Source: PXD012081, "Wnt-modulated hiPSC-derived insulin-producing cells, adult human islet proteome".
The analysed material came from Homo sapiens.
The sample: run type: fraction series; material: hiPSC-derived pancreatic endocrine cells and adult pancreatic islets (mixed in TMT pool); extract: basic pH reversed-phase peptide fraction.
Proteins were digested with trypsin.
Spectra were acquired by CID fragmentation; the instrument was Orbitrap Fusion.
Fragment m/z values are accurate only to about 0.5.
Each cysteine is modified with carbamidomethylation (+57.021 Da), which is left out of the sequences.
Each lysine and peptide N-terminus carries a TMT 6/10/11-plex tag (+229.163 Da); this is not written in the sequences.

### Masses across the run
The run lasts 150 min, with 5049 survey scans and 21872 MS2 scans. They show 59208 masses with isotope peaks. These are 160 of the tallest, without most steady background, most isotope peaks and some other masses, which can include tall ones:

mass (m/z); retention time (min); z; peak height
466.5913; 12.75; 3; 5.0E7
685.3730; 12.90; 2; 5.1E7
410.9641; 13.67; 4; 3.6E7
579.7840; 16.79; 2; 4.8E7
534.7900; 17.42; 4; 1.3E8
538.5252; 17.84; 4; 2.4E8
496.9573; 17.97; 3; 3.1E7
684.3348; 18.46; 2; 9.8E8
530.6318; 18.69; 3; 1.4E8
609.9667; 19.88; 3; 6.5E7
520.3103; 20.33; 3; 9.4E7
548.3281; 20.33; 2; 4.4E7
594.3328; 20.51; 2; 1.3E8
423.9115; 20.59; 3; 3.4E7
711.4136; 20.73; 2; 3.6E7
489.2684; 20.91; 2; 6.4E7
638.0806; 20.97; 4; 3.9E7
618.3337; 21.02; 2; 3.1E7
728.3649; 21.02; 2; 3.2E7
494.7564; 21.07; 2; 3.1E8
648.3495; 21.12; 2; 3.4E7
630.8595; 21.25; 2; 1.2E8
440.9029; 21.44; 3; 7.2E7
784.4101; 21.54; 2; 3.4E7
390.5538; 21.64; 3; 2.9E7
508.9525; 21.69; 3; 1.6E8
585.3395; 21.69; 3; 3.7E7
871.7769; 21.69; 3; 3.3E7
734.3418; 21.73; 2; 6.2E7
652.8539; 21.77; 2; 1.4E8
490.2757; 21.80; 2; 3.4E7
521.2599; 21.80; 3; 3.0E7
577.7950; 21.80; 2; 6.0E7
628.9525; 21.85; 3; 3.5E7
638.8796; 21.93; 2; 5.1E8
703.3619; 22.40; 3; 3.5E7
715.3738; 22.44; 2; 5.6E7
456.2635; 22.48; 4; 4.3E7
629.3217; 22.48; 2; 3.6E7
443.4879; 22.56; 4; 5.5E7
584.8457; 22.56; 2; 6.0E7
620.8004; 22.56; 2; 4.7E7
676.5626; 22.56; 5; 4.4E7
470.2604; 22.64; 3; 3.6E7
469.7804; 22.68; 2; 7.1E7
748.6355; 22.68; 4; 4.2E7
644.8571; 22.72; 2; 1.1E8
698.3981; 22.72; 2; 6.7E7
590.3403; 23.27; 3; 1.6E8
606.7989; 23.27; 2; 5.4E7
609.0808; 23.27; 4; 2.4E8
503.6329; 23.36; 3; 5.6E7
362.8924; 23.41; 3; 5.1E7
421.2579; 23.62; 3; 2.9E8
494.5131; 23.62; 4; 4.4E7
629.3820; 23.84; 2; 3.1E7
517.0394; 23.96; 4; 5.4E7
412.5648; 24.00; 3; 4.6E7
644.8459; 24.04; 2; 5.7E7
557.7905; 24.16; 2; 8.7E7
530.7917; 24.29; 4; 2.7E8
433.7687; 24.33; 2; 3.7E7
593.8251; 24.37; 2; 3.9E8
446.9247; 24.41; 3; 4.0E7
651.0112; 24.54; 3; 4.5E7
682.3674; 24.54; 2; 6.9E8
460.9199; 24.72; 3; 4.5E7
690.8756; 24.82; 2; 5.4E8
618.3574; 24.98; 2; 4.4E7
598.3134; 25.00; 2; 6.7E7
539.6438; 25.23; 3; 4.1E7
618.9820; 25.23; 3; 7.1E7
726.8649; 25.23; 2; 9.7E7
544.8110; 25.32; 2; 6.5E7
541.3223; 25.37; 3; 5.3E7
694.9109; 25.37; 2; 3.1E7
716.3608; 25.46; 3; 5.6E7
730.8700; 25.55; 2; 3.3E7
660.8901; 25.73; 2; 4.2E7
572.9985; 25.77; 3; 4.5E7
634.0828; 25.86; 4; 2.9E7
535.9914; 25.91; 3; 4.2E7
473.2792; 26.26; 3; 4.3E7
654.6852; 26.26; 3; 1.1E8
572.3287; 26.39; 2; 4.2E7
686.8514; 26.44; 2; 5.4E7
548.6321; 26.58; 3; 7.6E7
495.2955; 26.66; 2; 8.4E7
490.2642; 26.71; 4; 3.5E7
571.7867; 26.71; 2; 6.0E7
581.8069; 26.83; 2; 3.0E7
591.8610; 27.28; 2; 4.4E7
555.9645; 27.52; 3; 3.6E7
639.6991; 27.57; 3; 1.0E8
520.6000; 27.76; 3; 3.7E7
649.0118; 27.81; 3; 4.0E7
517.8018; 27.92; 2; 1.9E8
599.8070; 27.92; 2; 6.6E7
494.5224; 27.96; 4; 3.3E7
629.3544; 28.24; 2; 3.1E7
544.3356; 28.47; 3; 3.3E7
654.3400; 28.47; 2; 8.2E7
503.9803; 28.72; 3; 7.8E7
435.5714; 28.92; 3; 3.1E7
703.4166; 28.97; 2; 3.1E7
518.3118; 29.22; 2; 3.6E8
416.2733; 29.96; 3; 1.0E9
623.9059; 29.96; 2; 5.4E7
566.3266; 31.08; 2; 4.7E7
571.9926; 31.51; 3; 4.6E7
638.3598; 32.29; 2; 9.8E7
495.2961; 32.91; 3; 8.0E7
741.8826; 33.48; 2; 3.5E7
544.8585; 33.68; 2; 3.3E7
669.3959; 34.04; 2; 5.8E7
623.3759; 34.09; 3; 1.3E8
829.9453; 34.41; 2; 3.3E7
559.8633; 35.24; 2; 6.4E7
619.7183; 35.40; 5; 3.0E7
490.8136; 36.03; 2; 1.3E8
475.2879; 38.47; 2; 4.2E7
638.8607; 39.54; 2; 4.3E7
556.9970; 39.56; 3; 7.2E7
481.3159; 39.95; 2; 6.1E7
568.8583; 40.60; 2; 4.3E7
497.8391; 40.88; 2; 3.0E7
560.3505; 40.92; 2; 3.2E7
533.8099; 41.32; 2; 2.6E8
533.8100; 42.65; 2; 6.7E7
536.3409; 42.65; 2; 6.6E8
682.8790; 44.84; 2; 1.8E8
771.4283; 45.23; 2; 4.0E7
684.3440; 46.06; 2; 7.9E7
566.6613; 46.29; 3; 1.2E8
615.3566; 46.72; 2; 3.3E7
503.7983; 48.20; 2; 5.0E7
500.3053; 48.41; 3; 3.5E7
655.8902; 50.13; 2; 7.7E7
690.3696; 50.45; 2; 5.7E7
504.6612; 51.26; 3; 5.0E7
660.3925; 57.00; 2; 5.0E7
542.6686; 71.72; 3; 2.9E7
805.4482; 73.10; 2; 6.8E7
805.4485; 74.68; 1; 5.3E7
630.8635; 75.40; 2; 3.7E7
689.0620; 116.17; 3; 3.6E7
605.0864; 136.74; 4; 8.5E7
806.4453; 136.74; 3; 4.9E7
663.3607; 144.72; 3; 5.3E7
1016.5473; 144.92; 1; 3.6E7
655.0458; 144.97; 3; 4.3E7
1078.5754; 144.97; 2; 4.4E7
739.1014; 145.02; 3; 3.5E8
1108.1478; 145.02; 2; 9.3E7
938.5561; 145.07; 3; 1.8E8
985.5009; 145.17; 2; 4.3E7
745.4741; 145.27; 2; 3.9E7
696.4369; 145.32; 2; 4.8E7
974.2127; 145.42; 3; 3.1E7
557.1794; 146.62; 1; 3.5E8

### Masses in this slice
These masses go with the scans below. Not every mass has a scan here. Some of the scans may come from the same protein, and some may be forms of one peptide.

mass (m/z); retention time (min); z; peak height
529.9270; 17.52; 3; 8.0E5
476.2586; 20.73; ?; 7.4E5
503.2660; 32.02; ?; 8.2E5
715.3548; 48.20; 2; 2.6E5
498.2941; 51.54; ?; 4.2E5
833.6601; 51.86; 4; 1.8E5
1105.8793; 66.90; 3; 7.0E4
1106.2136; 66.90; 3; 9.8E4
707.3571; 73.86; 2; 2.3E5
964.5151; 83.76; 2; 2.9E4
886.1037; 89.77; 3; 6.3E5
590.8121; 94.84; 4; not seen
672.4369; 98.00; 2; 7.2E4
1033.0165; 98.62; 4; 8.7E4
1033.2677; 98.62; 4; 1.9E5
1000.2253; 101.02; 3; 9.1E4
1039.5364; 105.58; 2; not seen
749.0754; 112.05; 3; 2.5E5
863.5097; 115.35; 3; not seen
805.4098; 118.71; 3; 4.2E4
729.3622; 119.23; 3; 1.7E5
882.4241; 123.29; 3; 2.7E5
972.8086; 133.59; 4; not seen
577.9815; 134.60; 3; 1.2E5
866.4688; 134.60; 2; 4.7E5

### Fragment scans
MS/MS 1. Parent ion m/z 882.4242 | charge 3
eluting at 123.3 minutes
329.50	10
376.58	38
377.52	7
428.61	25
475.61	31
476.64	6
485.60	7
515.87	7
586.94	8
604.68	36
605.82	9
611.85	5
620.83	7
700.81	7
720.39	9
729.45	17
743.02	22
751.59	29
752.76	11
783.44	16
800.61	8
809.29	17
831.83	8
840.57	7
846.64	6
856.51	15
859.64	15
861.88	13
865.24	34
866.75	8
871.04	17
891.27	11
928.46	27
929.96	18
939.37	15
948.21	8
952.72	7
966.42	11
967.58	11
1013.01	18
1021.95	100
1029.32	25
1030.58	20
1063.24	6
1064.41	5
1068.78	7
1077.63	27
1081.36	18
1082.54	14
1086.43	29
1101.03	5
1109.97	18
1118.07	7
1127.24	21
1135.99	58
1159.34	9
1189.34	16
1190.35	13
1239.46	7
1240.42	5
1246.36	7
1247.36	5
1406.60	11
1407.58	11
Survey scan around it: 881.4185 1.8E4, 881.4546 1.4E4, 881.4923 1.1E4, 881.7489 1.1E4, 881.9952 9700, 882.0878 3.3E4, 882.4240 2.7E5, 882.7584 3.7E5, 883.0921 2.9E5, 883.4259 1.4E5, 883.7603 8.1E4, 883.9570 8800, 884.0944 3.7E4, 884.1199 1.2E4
Best hit: VVGPCWTCGCGTDTNFEVK (high, 99%)
Protein: Phospholipid scramblase 3 (PLSCR3, Q9NRY6)
Peak assignments: y4++ or y1 at 376.58 | y2 at 475.61 | y2 13C at 476.64 | b3 at 485.60 | y3 at 604.68 | y3 13C at 605.82 | y10++ at 700.81 | y4 at 751.59 | y4 13C at 752.76 | y12++ at 809.29 | b13++ at 840.57 | y13++ at 859.64 | y5 at 865.24 | b14++ at 891.27 | b6 at 928.46 | b15++ at 948.21 | y14++ at 952.72 | y6 at 966.42 | y16++ or y7 at 1081.36 | b17++ at 1086.43 | y17++ at 1109.97 | b18++ at 1135.99 | y18++ at 1159.34 | b10 at 1406.60 | b10 13C at 1407.58

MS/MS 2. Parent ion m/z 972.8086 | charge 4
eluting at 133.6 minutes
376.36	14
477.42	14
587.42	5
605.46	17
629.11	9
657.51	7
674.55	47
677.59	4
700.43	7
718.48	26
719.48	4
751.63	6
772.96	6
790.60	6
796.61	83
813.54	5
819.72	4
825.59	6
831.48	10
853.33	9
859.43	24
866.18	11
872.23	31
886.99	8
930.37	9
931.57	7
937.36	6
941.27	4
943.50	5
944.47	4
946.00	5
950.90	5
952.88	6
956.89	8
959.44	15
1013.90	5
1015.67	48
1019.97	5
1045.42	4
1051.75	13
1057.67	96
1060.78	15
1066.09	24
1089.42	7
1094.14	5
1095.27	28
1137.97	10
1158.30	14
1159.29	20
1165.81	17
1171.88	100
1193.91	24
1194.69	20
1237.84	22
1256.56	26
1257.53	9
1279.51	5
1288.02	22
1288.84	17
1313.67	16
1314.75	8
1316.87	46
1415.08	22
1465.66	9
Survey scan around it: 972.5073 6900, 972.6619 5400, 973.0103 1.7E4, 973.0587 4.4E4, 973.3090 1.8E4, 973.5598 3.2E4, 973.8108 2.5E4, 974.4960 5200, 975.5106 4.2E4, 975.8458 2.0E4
Best hit: VM(ox)SVVQTKPVQTSAVTGQASTGPVTQIIQTK (high, 99%)
Protein: Host cell factor 1 (HCFC1, P51610)
Peak assignments: y1 at 376.36 | y2 at 477.42 | y3-H2O at 587.42 | y3 at 605.46 | y9++ at 629.11 | y10++ at 657.51 | b8++ at 674.55 | y4-H2O at 700.43 | y4 at 718.48 | y4 13C at 719.48 | y12++ at 751.63 | y5-H2O at 813.54 | y5 at 831.48 | b12++ at 886.99 | y16++ or b13++ at 930.37 | y6 at 959.44 | y7 at 1060.78 | b16++ at 1066.09 | b20++ at 1237.84 | y9 at 1256.56 | y9 13C at 1257.53 | y10 at 1313.67 | y10 13C at 1314.75 | b22++ at 1316.87 | b24++ or y11 at 1415.08 | b25++ at 1465.66

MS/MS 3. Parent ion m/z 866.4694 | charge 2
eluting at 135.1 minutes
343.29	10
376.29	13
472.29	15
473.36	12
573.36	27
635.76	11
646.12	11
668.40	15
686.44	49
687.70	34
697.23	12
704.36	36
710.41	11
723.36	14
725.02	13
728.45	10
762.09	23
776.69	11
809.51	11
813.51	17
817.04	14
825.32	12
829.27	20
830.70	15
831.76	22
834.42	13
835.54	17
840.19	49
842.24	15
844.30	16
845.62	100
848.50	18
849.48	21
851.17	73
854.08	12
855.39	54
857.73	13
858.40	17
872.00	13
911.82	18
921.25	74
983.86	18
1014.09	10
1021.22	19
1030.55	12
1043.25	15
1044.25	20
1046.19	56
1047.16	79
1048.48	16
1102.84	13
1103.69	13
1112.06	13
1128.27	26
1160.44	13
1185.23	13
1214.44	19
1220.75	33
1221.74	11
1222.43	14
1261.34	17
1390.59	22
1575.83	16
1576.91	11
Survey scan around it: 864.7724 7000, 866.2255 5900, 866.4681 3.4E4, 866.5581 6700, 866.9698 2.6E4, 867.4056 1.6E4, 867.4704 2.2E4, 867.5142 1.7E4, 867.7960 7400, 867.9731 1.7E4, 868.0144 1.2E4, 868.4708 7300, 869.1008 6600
Best hit: IETLPPELFQCR (fairly high, 90%)
Protein: Volume-regulated anion channel subunit LRRC8A (LRRC8A, Q8IWT6)
Peak assignments: b1 at 343.29 | b2 at 472.29 | b3 at 573.36 | b4-H2O at 668.40 | b4 at 686.44 | y5 at 723.36 | y6-H2O at 834.42 | precursor-H2O++ at 857.73 | y8 at 1046.19

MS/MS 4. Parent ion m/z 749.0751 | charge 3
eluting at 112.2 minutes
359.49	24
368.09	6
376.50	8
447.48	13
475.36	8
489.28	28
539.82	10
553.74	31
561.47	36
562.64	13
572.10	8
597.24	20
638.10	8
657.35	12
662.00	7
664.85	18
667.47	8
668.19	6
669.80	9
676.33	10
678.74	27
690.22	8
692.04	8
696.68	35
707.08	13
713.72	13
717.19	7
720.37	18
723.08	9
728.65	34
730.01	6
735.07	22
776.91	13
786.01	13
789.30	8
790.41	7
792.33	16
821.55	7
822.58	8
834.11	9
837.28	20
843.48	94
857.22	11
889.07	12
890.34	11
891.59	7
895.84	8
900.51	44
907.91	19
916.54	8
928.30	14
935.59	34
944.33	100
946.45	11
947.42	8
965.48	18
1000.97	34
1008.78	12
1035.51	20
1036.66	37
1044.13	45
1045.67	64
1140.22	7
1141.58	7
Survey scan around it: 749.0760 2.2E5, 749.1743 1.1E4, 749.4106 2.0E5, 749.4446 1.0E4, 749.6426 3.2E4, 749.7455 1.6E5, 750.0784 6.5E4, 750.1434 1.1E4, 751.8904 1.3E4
Best hit: FKLEESYTLN(deam)SDLAR (fairly high, 90%)
Protein: Leukocyte elastase inhibitor (SERPINB1, P30740)
Peak assignments: b5++ at 553.74 | y5 at 561.47 | y5 13C at 562.64 | y6 at 676.33 | b7++ at 678.74 | b8++ at 728.65 | y7 at 789.30 | b10-H2O++ at 834.11 | y8 at 890.34 | b12++ at 944.33 | b13++ at 1000.97

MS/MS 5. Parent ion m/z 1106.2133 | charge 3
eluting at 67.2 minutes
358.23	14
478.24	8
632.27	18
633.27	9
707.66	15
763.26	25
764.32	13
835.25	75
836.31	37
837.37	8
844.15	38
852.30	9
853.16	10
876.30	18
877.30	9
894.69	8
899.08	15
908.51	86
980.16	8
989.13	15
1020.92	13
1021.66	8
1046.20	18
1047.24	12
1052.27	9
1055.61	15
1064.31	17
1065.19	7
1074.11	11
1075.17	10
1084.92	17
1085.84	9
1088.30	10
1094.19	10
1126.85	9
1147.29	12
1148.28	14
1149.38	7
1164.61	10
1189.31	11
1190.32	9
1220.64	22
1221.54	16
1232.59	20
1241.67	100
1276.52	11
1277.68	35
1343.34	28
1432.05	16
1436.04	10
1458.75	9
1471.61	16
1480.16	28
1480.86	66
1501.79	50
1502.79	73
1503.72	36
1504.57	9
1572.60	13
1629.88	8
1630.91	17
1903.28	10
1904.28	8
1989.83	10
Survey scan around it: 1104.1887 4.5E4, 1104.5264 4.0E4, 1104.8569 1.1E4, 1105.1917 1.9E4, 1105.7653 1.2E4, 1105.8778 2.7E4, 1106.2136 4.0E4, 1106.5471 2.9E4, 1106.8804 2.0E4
Best hit: GAPPPGEPGLSHSGSEQ(deam)PEQTGLLMGGASGGAR (very low, 35%); or GAPPPGEPGLSHSGSEQPEQ(deam)TGLLMGGASGGAR (very low, 30%); or GAPPPGEPGLSHSGSEQPEQTGLLMGGASGGAR selected as M+1 (very low, 10%)
Protein: Basal cell adhesion molecule (BCAM, P50895), if the peptide is right
Peak assignments, taking the likeliest candidate: b2 at 358.23 | y8 at 632.27 | y8 13C at 633.27 | b13++ at 707.66 | y9 at 763.26 | y9 13C at 764.32 | b7 at 835.25 | b7 13C at 836.31 | b16++ at 844.15 | y10 at 876.30 | y10 13C at 877.30 | b17++ at 908.51 | b19++ at 1021.66 | y22-H2O++ at 1055.61 | y22++ at 1064.31 | y13 at 1147.29 | y24++ or b22++ at 1164.61 | y26-H2O++ at 1232.59 | y26++ at 1241.67 | b24++ at 1277.68 | b25++ at 1343.34 | y30++ at 1432.05 | b28++ at 1436.04 | y31++ at 1480.16 | y16 at 1501.79 | y17 at 1630.91

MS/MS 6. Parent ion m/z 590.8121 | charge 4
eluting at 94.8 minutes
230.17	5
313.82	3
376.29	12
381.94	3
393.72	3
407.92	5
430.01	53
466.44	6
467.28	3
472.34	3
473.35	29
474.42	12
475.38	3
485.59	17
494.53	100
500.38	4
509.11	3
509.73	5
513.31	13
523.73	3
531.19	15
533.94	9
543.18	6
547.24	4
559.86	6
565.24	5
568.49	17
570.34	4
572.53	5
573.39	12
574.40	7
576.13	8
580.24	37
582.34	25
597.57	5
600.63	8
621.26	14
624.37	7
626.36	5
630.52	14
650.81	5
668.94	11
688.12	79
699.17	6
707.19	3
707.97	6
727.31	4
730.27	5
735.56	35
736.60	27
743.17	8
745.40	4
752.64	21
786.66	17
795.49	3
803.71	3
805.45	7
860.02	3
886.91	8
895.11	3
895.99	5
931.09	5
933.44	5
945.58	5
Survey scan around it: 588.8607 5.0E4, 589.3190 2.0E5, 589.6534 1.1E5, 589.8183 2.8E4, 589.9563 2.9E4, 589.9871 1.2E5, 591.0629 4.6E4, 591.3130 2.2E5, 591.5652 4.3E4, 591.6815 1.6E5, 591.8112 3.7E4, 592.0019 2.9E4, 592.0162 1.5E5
Best hit: GTMATTVGGLPCQAWSHK (fairly high, 90%)
Protein: Hepatocyte growth factor-like protein (MST1, P26927)
Peak assignments: y1 at 376.29 | b9-H2O++ at 494.53 | y2 at 513.31 | y7++ or b4-NH3 at 573.39 | y3-H2O at 582.34 | y3 at 600.63 | b12++ at 688.12 | y10++ at 707.19 | y11++ at 735.56 | b13++ at 752.64 | y4 at 786.66

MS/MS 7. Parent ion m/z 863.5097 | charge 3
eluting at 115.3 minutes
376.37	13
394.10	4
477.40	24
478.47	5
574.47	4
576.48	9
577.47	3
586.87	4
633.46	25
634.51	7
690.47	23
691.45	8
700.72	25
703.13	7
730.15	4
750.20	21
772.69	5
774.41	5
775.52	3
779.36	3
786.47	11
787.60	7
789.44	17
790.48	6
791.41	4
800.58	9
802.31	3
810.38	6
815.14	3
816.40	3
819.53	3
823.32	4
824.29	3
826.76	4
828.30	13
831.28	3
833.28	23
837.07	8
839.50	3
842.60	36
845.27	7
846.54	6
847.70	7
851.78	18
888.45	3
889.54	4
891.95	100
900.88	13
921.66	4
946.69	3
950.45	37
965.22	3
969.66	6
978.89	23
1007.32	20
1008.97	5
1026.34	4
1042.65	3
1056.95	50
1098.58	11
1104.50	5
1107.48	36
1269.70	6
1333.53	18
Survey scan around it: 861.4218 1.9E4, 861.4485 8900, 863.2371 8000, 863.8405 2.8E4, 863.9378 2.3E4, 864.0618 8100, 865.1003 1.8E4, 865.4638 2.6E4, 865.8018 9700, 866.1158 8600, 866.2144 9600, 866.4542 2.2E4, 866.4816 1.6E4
Best hit: SGTVTVAQQAQVVTTVVGGVTK (fairly high, 90%)
Protein: Host cell factor 1 (HCFC1, P51610)
Peak assignments: y1 at 376.37 | y2 at 477.40 | y2 13C at 478.47 | b4 at 574.47 | y3 at 576.48 | y3 13C at 577.47 | y4 at 633.46 | y4 13C at 634.51 | y5 at 690.47 | y5 13C at 691.45 | b12++ or y12-NH3++ at 700.72 | b13++ at 750.20 | b6 at 774.41 | y6 at 789.44 | y6 13C at 790.48 | b14++ at 800.58 | b16++ at 900.88 | b17++ at 950.45 | b18-H2O++ at 969.66 | b18++ at 978.89 | b19++ at 1007.32 | b20++ at 1056.95 | b21++ at 1107.48

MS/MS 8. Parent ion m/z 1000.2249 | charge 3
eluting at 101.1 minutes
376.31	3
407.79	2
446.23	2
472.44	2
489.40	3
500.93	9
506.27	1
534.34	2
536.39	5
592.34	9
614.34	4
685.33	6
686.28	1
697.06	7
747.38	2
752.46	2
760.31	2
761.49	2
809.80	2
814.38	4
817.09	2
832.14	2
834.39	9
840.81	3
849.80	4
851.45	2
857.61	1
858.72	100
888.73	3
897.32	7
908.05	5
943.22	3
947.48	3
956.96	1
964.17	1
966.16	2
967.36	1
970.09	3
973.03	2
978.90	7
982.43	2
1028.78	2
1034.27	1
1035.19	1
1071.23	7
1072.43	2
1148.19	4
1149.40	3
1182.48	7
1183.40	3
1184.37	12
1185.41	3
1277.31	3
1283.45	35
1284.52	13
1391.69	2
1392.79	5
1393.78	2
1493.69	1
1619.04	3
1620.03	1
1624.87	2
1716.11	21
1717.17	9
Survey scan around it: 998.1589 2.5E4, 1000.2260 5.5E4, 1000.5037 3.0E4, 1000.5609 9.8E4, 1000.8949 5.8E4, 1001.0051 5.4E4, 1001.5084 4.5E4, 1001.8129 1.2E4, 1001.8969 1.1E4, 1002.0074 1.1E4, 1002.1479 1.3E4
Best hit: SEPAAEEGALVPPEPIPGTAQPVKR (high, 99%)
Protein: Tether containing UBX domain for GLUT4 (ASPSCR1, Q9BZE9)
Peak assignments: b2 at 446.23 | b8++ at 500.93 | y9++ at 592.34 | b5 at 685.33 | b5 13C at 686.28 | y11++ at 697.06 | y12++ at 761.49 | b6 at 814.38 | y14++ at 858.72 | y15++ at 908.05 | b7 at 943.22 | b8-H2O at 982.43 | y9 at 1182.48 | y9 13C at 1183.40 | y23++ at 1277.31 | b11 at 1283.45 | b11 13C at 1284.52 | y11 at 1392.79 | y11 13C at 1393.78 | y13 at 1619.04 | y13 13C at 1620.03 | y14 at 1716.11 | y14 13C at 1717.17

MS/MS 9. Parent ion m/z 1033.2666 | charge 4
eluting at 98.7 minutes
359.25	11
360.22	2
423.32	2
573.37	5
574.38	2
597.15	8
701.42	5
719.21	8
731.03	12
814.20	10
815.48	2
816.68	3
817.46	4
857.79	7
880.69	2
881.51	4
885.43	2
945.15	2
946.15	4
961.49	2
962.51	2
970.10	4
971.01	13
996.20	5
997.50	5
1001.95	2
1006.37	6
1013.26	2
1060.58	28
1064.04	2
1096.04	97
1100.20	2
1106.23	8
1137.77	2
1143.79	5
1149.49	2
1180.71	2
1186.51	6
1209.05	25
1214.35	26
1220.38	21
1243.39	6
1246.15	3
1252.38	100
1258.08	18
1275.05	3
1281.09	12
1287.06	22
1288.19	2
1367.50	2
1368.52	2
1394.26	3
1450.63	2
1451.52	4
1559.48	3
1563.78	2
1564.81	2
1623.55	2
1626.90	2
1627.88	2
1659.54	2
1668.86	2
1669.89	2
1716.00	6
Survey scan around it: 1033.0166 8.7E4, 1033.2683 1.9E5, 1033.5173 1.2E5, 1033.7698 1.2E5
Best hit: EKEPSYPM(ox)PVQ(deam)ETQAPESPGENSEQALQTLSPR (low, 40%); or EKEPSYPM(ox)PVQETQ(deam)APESPGENSEQALQTLSPR (very low, 10%); or EKEPSYP(ox)MPVQ(deam)ETQAPESPGENSEQALQTLSPR (very low, 5%)
Protein: Mitochondrial antiviral-signaling protein (MAVS, Q7Z434), if the peptide is right
Peak assignments, taking the likeliest candidate: y3 or b1 at 359.25 | b3++ at 423.32 | y5 at 573.37 | y5 13C at 574.38 | b6++ at 597.15 | y6 at 701.42 | b8++ at 719.21 | y15++ at 814.20 | y16++ at 857.79 | b11++ at 881.51 | b12++ at 946.15 | y18-H2O++ at 961.49 | y19++ at 1006.37 | b14++ at 1060.58 | b15++ at 1096.04 | b17++ at 1209.05 | b18++ or y32-H2O+++ at 1252.38 | y32+++ at 1258.08 | b21++ at 1394.26 | b22++ at 1451.52 | b24++ at 1559.48 | b25++ at 1623.55

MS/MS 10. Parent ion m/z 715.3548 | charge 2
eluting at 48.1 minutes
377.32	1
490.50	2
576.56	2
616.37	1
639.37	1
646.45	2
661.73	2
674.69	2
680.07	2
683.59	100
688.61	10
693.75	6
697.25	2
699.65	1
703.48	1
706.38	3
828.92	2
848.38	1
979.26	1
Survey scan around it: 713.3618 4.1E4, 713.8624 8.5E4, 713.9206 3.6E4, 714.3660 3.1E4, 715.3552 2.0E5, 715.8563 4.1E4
Best hit: FLTEQMM(ox)ER (medium, 75%); or FLTEQM(ox)MER (very low, 15%)
Protein: Cohesin subunit SA-1 (STAG1, Q8WVM7)
Peak assignments, taking the likeliest candidate: precursor-H2O++ at 706.38

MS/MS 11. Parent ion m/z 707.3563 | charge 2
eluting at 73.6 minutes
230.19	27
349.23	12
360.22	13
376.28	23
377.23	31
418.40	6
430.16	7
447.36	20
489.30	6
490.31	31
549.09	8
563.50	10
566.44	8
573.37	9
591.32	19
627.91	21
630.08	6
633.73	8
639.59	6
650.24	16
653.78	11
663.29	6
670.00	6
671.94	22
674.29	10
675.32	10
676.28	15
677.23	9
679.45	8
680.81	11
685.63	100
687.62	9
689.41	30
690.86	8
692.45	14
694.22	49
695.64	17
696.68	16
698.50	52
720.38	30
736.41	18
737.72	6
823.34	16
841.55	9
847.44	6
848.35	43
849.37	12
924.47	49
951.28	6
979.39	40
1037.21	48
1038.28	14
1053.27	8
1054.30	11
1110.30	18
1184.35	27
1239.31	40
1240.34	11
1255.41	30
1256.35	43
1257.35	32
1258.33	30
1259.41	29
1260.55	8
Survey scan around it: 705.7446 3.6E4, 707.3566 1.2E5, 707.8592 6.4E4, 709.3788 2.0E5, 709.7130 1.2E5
Best hit: FLTEQMMER (high, 99%)
Protein: Cohesin subunit SA-1 (STAG1, Q8WVM7)
Peak assignments: a1 at 349.23 | b1 at 377.23 | b2 at 490.31 | y4-NH3 at 549.09 | a3 at 563.50 | b3-H2O at 573.37 | b3 at 591.32 | y5-H2O at 676.28 | y5-H2O 13C at 677.23 | y5 at 694.22 | precursor-H2O++ at 698.50 | b4 at 720.38 | y6 at 823.34 | b5 at 848.35 | b5 13C at 849.37 | y7 at 924.47 | b6 at 979.39 | y8 at 1037.21 | y8 13C at 1038.28 | b7 at 1110.30 | b8 at 1239.31 | b8 13C at 1240.34

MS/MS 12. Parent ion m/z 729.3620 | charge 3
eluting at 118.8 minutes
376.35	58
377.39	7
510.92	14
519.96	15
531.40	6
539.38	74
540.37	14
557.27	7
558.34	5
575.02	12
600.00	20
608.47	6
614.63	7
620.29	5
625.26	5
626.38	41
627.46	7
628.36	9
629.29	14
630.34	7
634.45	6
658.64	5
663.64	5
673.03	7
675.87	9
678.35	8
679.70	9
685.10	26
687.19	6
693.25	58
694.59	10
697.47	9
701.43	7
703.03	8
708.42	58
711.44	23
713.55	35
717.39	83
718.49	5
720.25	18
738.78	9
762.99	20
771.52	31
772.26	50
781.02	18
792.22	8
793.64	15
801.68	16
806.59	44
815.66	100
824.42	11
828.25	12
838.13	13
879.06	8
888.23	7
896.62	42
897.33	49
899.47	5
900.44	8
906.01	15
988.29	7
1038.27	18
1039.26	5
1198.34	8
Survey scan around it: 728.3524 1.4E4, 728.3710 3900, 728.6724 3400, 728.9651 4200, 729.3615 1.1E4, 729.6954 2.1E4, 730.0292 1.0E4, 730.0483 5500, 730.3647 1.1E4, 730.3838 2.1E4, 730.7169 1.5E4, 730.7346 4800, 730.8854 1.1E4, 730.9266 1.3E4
Best hit: TSLFCSLCCTTSYK (high, 99%)
Protein: Zinc finger MYM-type protein 3 (ZMYM3, Q14202)
Peak assignments: y1 at 376.35 | y1 13C at 377.39 | b7-H2O++ at 510.92 | b7++ at 519.96 | b3 at 531.40 | y2 at 539.38 | y2 13C at 540.37 | y7++ at 575.02 | b8++ at 600.00 | y3-H2O at 608.47 | y3 at 626.38 | y3 13C at 627.46 | b4 at 678.35 | b9++ at 679.70 | b11++ at 781.02 | b12-H2O++ at 815.66 | b12++ at 824.42 | y11++ or y5 at 828.25 | b13++ at 906.01

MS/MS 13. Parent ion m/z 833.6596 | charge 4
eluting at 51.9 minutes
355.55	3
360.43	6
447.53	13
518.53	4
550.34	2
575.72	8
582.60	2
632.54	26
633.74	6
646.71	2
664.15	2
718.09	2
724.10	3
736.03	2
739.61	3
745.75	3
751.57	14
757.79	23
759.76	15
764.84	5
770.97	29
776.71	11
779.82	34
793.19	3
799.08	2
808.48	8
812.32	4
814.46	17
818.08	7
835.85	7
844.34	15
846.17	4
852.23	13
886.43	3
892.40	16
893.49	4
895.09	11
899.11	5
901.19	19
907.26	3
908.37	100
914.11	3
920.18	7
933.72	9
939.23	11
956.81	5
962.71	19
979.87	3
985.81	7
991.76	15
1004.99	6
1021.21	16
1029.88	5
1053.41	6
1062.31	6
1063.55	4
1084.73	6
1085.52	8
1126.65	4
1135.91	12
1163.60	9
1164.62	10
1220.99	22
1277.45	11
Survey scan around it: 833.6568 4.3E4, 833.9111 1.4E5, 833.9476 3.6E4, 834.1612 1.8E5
Best hit: GAPPPGEPGLSHSGSEQPEQTGLLM(ox)GGASGGAR (high, 99%)
Protein: Basal cell adhesion molecule (BCAM, P50895)
Peak assignments: y4 at 360.43 | y5 at 447.53 | y6 at 518.53 | y7 at 575.72 | y13++ at 582.60 | y8 at 632.54 | y14++ at 646.71 | b12++ at 664.15 | b14++ at 736.03 | y16++ at 759.76 | b15++ or y9 at 779.82 | b16++ at 844.34 | y10 at 892.40 | y10 13C at 893.49 | b17++ at 908.37 | b18++ at 956.81 | b19++ at 1021.21 | b10-H2O at 1084.73 | b21++ at 1135.91 | b23++ at 1220.99 | b24++ at 1277.45

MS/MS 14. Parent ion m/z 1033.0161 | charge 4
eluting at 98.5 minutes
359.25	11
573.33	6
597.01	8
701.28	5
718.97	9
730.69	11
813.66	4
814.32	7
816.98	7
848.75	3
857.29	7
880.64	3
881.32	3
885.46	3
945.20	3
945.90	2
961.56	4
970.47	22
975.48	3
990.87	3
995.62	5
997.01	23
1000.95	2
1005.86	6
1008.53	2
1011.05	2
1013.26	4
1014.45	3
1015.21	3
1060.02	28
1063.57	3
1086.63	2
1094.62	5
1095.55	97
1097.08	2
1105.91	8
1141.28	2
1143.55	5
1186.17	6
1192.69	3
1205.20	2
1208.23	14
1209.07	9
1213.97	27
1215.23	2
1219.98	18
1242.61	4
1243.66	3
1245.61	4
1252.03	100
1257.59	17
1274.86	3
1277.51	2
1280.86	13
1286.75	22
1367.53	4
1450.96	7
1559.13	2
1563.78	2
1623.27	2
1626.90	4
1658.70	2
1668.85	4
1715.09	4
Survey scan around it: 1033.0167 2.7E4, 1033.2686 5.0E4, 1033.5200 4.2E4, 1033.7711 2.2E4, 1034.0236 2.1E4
Best hit: EKEPSYPM(ox)PVQETQAPESPGENSEQALQTLSPR (high, 99%)
Protein: Mitochondrial antiviral-signaling protein (MAVS, Q7Z434)
Peak assignments: y3 or b1 at 359.25 | y5 at 573.33 | b6++ at 597.01 | y6 at 701.28 | b8++ at 718.97 | b10++ at 816.98 | y8 at 885.46 | y18-H2O++ at 961.56 | y18++ at 970.47 | y9-H2O at 995.62 | y19-H2O++ at 997.01 | b14++ at 1060.02 | b15++ at 1095.55 | b6 at 1192.69 | b18++ at 1252.03 | y32+++ at 1257.59 | b22++ at 1450.96 | y15 at 1626.90 | b27++ at 1715.09

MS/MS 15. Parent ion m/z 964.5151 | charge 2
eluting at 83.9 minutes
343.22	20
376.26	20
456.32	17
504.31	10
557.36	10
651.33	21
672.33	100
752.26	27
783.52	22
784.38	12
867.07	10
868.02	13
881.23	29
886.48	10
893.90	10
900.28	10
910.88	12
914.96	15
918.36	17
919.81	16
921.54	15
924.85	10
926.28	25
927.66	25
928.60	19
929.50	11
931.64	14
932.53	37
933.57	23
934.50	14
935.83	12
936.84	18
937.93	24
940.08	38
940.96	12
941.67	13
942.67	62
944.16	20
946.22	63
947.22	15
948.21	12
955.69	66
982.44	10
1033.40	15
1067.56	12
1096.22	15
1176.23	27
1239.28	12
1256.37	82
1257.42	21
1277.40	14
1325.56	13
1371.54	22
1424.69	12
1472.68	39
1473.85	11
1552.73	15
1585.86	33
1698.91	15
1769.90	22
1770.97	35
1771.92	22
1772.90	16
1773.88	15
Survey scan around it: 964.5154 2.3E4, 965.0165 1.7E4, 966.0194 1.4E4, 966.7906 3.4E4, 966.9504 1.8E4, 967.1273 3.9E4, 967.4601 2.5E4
Best hit: LLTDCNTETFQK (high, 99%)
Protein: Vacuolar protein sorting-associated protein 53 homolog (VPS53, Q5VIR6)
Peak assignments: b1 at 343.22 | y1 at 376.26 | b2 at 456.32 | y2 at 504.31 | b3 at 557.36 | y3 at 651.33 | b4 at 672.33 | y4 at 752.26 | y5 at 881.23 | b6 at 946.22 | b6 13C at 947.22 | precursor-H2O++ at 955.69 | y6 at 982.44 | y8 at 1256.37 | y8 13C at 1257.42 | b9 at 1277.40 | y9 at 1371.54 | b10 at 1424.69 | y10 at 1472.68 | y10 13C at 1473.85 | b11 at 1552.73 | y11 at 1585.86

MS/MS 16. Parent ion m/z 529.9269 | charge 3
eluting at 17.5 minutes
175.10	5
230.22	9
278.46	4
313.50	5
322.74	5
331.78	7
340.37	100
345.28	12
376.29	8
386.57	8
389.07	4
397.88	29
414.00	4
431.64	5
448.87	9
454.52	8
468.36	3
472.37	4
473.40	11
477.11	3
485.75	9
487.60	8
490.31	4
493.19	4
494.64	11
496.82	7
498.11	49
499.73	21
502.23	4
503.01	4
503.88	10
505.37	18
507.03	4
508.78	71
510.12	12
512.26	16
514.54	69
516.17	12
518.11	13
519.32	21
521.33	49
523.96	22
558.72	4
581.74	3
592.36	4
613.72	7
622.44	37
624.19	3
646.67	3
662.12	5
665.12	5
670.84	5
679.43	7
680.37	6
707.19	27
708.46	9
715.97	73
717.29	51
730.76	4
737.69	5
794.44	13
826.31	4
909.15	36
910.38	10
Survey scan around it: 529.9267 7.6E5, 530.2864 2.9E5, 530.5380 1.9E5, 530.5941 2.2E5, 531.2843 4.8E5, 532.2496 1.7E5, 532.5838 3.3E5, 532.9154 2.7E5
Best hit: DCCEDFKR (high, 99%)
Protein: Zinc finger MYM-type protein 3 (ZMYM3, Q14202)
Peak assignments: y1 at 175.10 | y3++ at 340.37 | b1 at 345.28 | b4++ or y4++ at 397.88 | b2 at 505.37 | y2-H2O at 514.54 | precursor-H2O+++ at 523.96 | y7++ at 622.44 | y3 at 679.43 | y4 or b4 at 794.44 | b5 at 909.15

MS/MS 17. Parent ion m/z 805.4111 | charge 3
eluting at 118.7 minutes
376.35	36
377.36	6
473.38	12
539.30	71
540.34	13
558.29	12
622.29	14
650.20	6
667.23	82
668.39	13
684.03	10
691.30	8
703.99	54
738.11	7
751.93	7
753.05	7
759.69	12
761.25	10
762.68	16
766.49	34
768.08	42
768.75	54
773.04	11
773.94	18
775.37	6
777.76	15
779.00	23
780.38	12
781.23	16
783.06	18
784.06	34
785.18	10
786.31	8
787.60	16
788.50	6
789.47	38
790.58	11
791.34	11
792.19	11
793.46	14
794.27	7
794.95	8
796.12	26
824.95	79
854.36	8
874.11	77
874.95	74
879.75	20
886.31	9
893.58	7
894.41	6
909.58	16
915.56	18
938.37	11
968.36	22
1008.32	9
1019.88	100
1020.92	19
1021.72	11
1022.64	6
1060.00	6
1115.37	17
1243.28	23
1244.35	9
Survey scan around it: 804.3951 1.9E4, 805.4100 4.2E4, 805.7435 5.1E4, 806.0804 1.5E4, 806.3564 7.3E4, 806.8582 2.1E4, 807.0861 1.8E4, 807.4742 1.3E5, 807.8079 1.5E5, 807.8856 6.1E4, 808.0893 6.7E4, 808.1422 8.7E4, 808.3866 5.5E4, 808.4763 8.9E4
Best hit: M(ox)ANEYNFQYELVQYK (high, 99%)
Protein: UDP-glucose:glycoprotein glucosyltransferase 1 (UGGT1, Q9NYU2)
Peak assignments: y1 at 376.35 | y1 13C at 377.36 | y2 at 539.30 | y2 13C at 540.34 | b7++ at 558.29 | b8++ at 622.29 | y3 at 667.23 | y3 13C at 668.39 | b4 at 691.30 | b9++ at 703.99 | y4 at 766.49 | b10++ at 768.75 | y10++ at 781.23 | b11++ at 824.95 | b5 at 854.36 | b12++ at 874.11 | b13++ at 938.37 | b6 at 968.36 | y6 at 1008.32 | b14++ or y14++ at 1019.88 | b7 at 1115.37

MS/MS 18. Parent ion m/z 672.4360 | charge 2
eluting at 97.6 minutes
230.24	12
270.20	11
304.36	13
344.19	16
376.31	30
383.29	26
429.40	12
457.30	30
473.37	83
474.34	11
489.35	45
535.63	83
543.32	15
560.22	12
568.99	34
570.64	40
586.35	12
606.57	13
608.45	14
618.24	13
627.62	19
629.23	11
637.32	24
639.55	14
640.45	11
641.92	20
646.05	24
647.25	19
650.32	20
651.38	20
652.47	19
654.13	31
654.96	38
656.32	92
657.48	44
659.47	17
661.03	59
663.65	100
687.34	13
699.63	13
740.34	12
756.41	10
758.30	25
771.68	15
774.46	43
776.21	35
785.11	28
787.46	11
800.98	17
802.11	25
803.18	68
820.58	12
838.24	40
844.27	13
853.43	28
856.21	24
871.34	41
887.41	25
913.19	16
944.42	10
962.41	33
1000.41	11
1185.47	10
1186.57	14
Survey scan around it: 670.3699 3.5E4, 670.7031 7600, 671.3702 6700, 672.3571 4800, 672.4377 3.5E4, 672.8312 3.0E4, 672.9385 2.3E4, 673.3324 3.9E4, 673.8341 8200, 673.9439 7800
Best hit: NLLSTLPK (high, 99%)
Protein: Leucine-rich repeat and calponin homology domain-containing protein 2 (LRCH2, Q5VUJ6)
Peak assignments: b1 at 344.19 | y1 at 376.31 | a2 at 429.40 | b2 at 457.30 | y2 at 473.37 | y2 13C at 474.34 | y3 at 586.35 | b4-H2O at 639.55 | precursor-H2O++ at 663.65 | y4 at 687.34 | b5-H2O at 740.34 | b5 at 758.30 | y5 at 774.46 | b6-H2O at 853.43 | b6 at 871.34 | y6 at 887.41

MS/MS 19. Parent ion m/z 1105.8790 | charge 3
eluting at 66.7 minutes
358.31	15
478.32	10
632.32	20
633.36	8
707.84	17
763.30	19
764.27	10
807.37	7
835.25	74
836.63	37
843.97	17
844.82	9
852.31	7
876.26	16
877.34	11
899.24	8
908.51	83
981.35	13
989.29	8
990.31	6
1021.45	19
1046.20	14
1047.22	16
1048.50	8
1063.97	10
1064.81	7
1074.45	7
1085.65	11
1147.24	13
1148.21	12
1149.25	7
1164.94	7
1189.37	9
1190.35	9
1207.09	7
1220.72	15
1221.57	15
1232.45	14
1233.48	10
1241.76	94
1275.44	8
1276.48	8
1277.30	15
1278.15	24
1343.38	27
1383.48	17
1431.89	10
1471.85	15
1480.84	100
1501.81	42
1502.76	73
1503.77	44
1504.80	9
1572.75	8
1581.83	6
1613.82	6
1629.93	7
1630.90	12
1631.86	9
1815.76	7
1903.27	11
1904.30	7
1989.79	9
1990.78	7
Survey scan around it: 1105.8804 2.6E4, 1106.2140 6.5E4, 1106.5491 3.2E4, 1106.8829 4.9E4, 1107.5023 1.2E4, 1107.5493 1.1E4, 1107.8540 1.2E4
Against scan 13, the neutral mass is about 15.99 Da lighter. Recurring here: that scan's b16++, b19++, b23++, b24++ and y8. Moved by the same mass: scan 13's y10 to 876.26.
Best hit: GAPPPGEPGLSHSGSEQPEQTGLLMGGASGGAR (fairly high, 90%)
Protein: Basal cell adhesion molecule (BCAM, P50895)
Peak assignments: b2 at 358.31 | y8 at 632.32 | y8 13C at 633.36 | b13++ at 707.84 | y9 at 763.30 | y9 13C at 764.27 | b7 at 835.25 | b16++ at 843.97 | y10 at 876.26 | y11 or b9 at 989.29 | b19++ at 1021.45 | y22++ at 1063.97 | a10 at 1074.45 | b11 at 1189.37 | b23++ at 1220.72 | y14 at 1275.44 | b24++ at 1277.30 | y16 at 1501.81 | y17 at 1629.93 | y21 at 1989.79 | y21 13C at 1990.78

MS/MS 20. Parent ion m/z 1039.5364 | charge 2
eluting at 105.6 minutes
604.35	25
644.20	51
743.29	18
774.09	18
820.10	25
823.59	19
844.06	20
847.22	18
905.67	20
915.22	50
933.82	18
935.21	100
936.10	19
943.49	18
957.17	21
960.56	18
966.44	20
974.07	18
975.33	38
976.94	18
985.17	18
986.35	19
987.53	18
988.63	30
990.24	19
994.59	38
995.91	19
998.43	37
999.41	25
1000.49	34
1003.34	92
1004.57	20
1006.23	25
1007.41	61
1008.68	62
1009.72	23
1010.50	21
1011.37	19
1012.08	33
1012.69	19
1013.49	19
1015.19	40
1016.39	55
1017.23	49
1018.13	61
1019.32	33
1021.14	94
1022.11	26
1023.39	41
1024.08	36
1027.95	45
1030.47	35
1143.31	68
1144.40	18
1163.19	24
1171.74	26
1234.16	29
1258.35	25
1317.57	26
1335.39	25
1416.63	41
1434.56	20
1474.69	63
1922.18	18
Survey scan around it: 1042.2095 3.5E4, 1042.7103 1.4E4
Best hit: SSTVSEDVEATVPMLQR (fairly high, 90%)
Protein: Volume-regulated anion channel subunit LRRC8A (LRRC8A, Q8IWT6)
Peak assignments: b4 at 604.35 | y5 at 644.20 | y6 at 743.29 | b6 at 820.10 | y7 at 844.06 | y8 at 915.22 | b7 at 935.21 | b7 13C at 936.10 | b8-H2O at 1016.39 | precursor-H2O++ at 1030.47 | y10 at 1143.31 | y10 13C at 1144.40 | b9 at 1163.19 | b10 at 1234.16 | y11 at 1258.35 | b11-H2O at 1317.57 | b11 at 1335.39 | b12 at 1434.56 | y13 at 1474.69

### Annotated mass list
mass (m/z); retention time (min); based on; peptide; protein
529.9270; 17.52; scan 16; DCCEDFKR; ZMYM3
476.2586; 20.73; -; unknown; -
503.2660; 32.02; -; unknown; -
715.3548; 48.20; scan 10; FLTEQMM(ox)ER (site uncertain); STAG1
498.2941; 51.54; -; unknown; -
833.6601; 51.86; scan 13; GAPPPGEPGLSHSGSEQPEQTGLLM(ox)GGASGGAR; BCAM
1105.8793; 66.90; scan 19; GAPPPGEPGLSHSGSEQPEQTGLLMGGASGGAR; BCAM
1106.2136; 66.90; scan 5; GAPPPGEPGLSHSGSEQ(deam)PEQTGLLMGGASGGAR (only a guess); BCAM, if the peptide is right
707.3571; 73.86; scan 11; FLTEQMMER; STAG1
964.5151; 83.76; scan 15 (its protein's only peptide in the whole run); LLTDCNTETFQK; VPS53 (rests on one peptide)
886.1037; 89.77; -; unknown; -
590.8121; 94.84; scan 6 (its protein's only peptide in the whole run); GTMATTVGGLPCQAWSHK; MST1 (rests on one peptide)
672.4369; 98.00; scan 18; NLLSTLPK; LRCH2
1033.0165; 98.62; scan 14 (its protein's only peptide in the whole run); EKEPSYPM(ox)PVQETQAPESPGENSEQALQTLSPR; MAVS (rests on one peptide)
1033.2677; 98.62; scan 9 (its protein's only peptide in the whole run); EKEPSYPM(ox)PVQ(deam)ETQAPESPGENSEQALQTLSPR (only a guess); MAVS, if the peptide is right (rests on one peptide)
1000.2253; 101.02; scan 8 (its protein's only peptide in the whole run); SEPAAEEGALVPPEPIPGTAQPVKR; ASPSCR1 (rests on one peptide)
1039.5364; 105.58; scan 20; SSTVSEDVEATVPMLQR; LRRC8A
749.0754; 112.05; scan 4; FKLEESYTLN(deam)SDLAR; SERPINB1
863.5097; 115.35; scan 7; SGTVTVAQQAQVVTTVVGGVTK; HCFC1
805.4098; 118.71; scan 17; M(ox)ANEYNFQYELVQYK; UGGT1
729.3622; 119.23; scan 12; TSLFCSLCCTTSYK; ZMYM3
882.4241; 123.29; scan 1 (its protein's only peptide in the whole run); VVGPCWTCGCGTDTNFEVK; PLSCR3 (rests on one peptide)
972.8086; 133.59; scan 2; VM(ox)SVVQTKPVQTSAVTGQASTGPVTQIIQTK; HCFC1
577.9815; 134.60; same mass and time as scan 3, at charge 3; IETLPPELFQCR; LRRC8A
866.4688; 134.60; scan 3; IETLPPELFQCR; LRRC8A

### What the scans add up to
- Scans 2 and 7: 2 peptides of Host cell factor 1 (HCFC1, P51610). These scans cover residues 638-659 and 683-713 of its 2035 residues.
- Scans 3 and 20: 2 peptides of Volume-regulated anion channel subunit LRRC8A (LRRC8A, Q8IWT6). These scans cover residues 198-214 and 720-731 of its 810 residues.
- Scans 12 and 16: 2 peptides of Zinc finger MYM-type protein 3 (ZMYM3, Q14202). These scans cover residues 520-533 and 618-625 of its 1370 residues.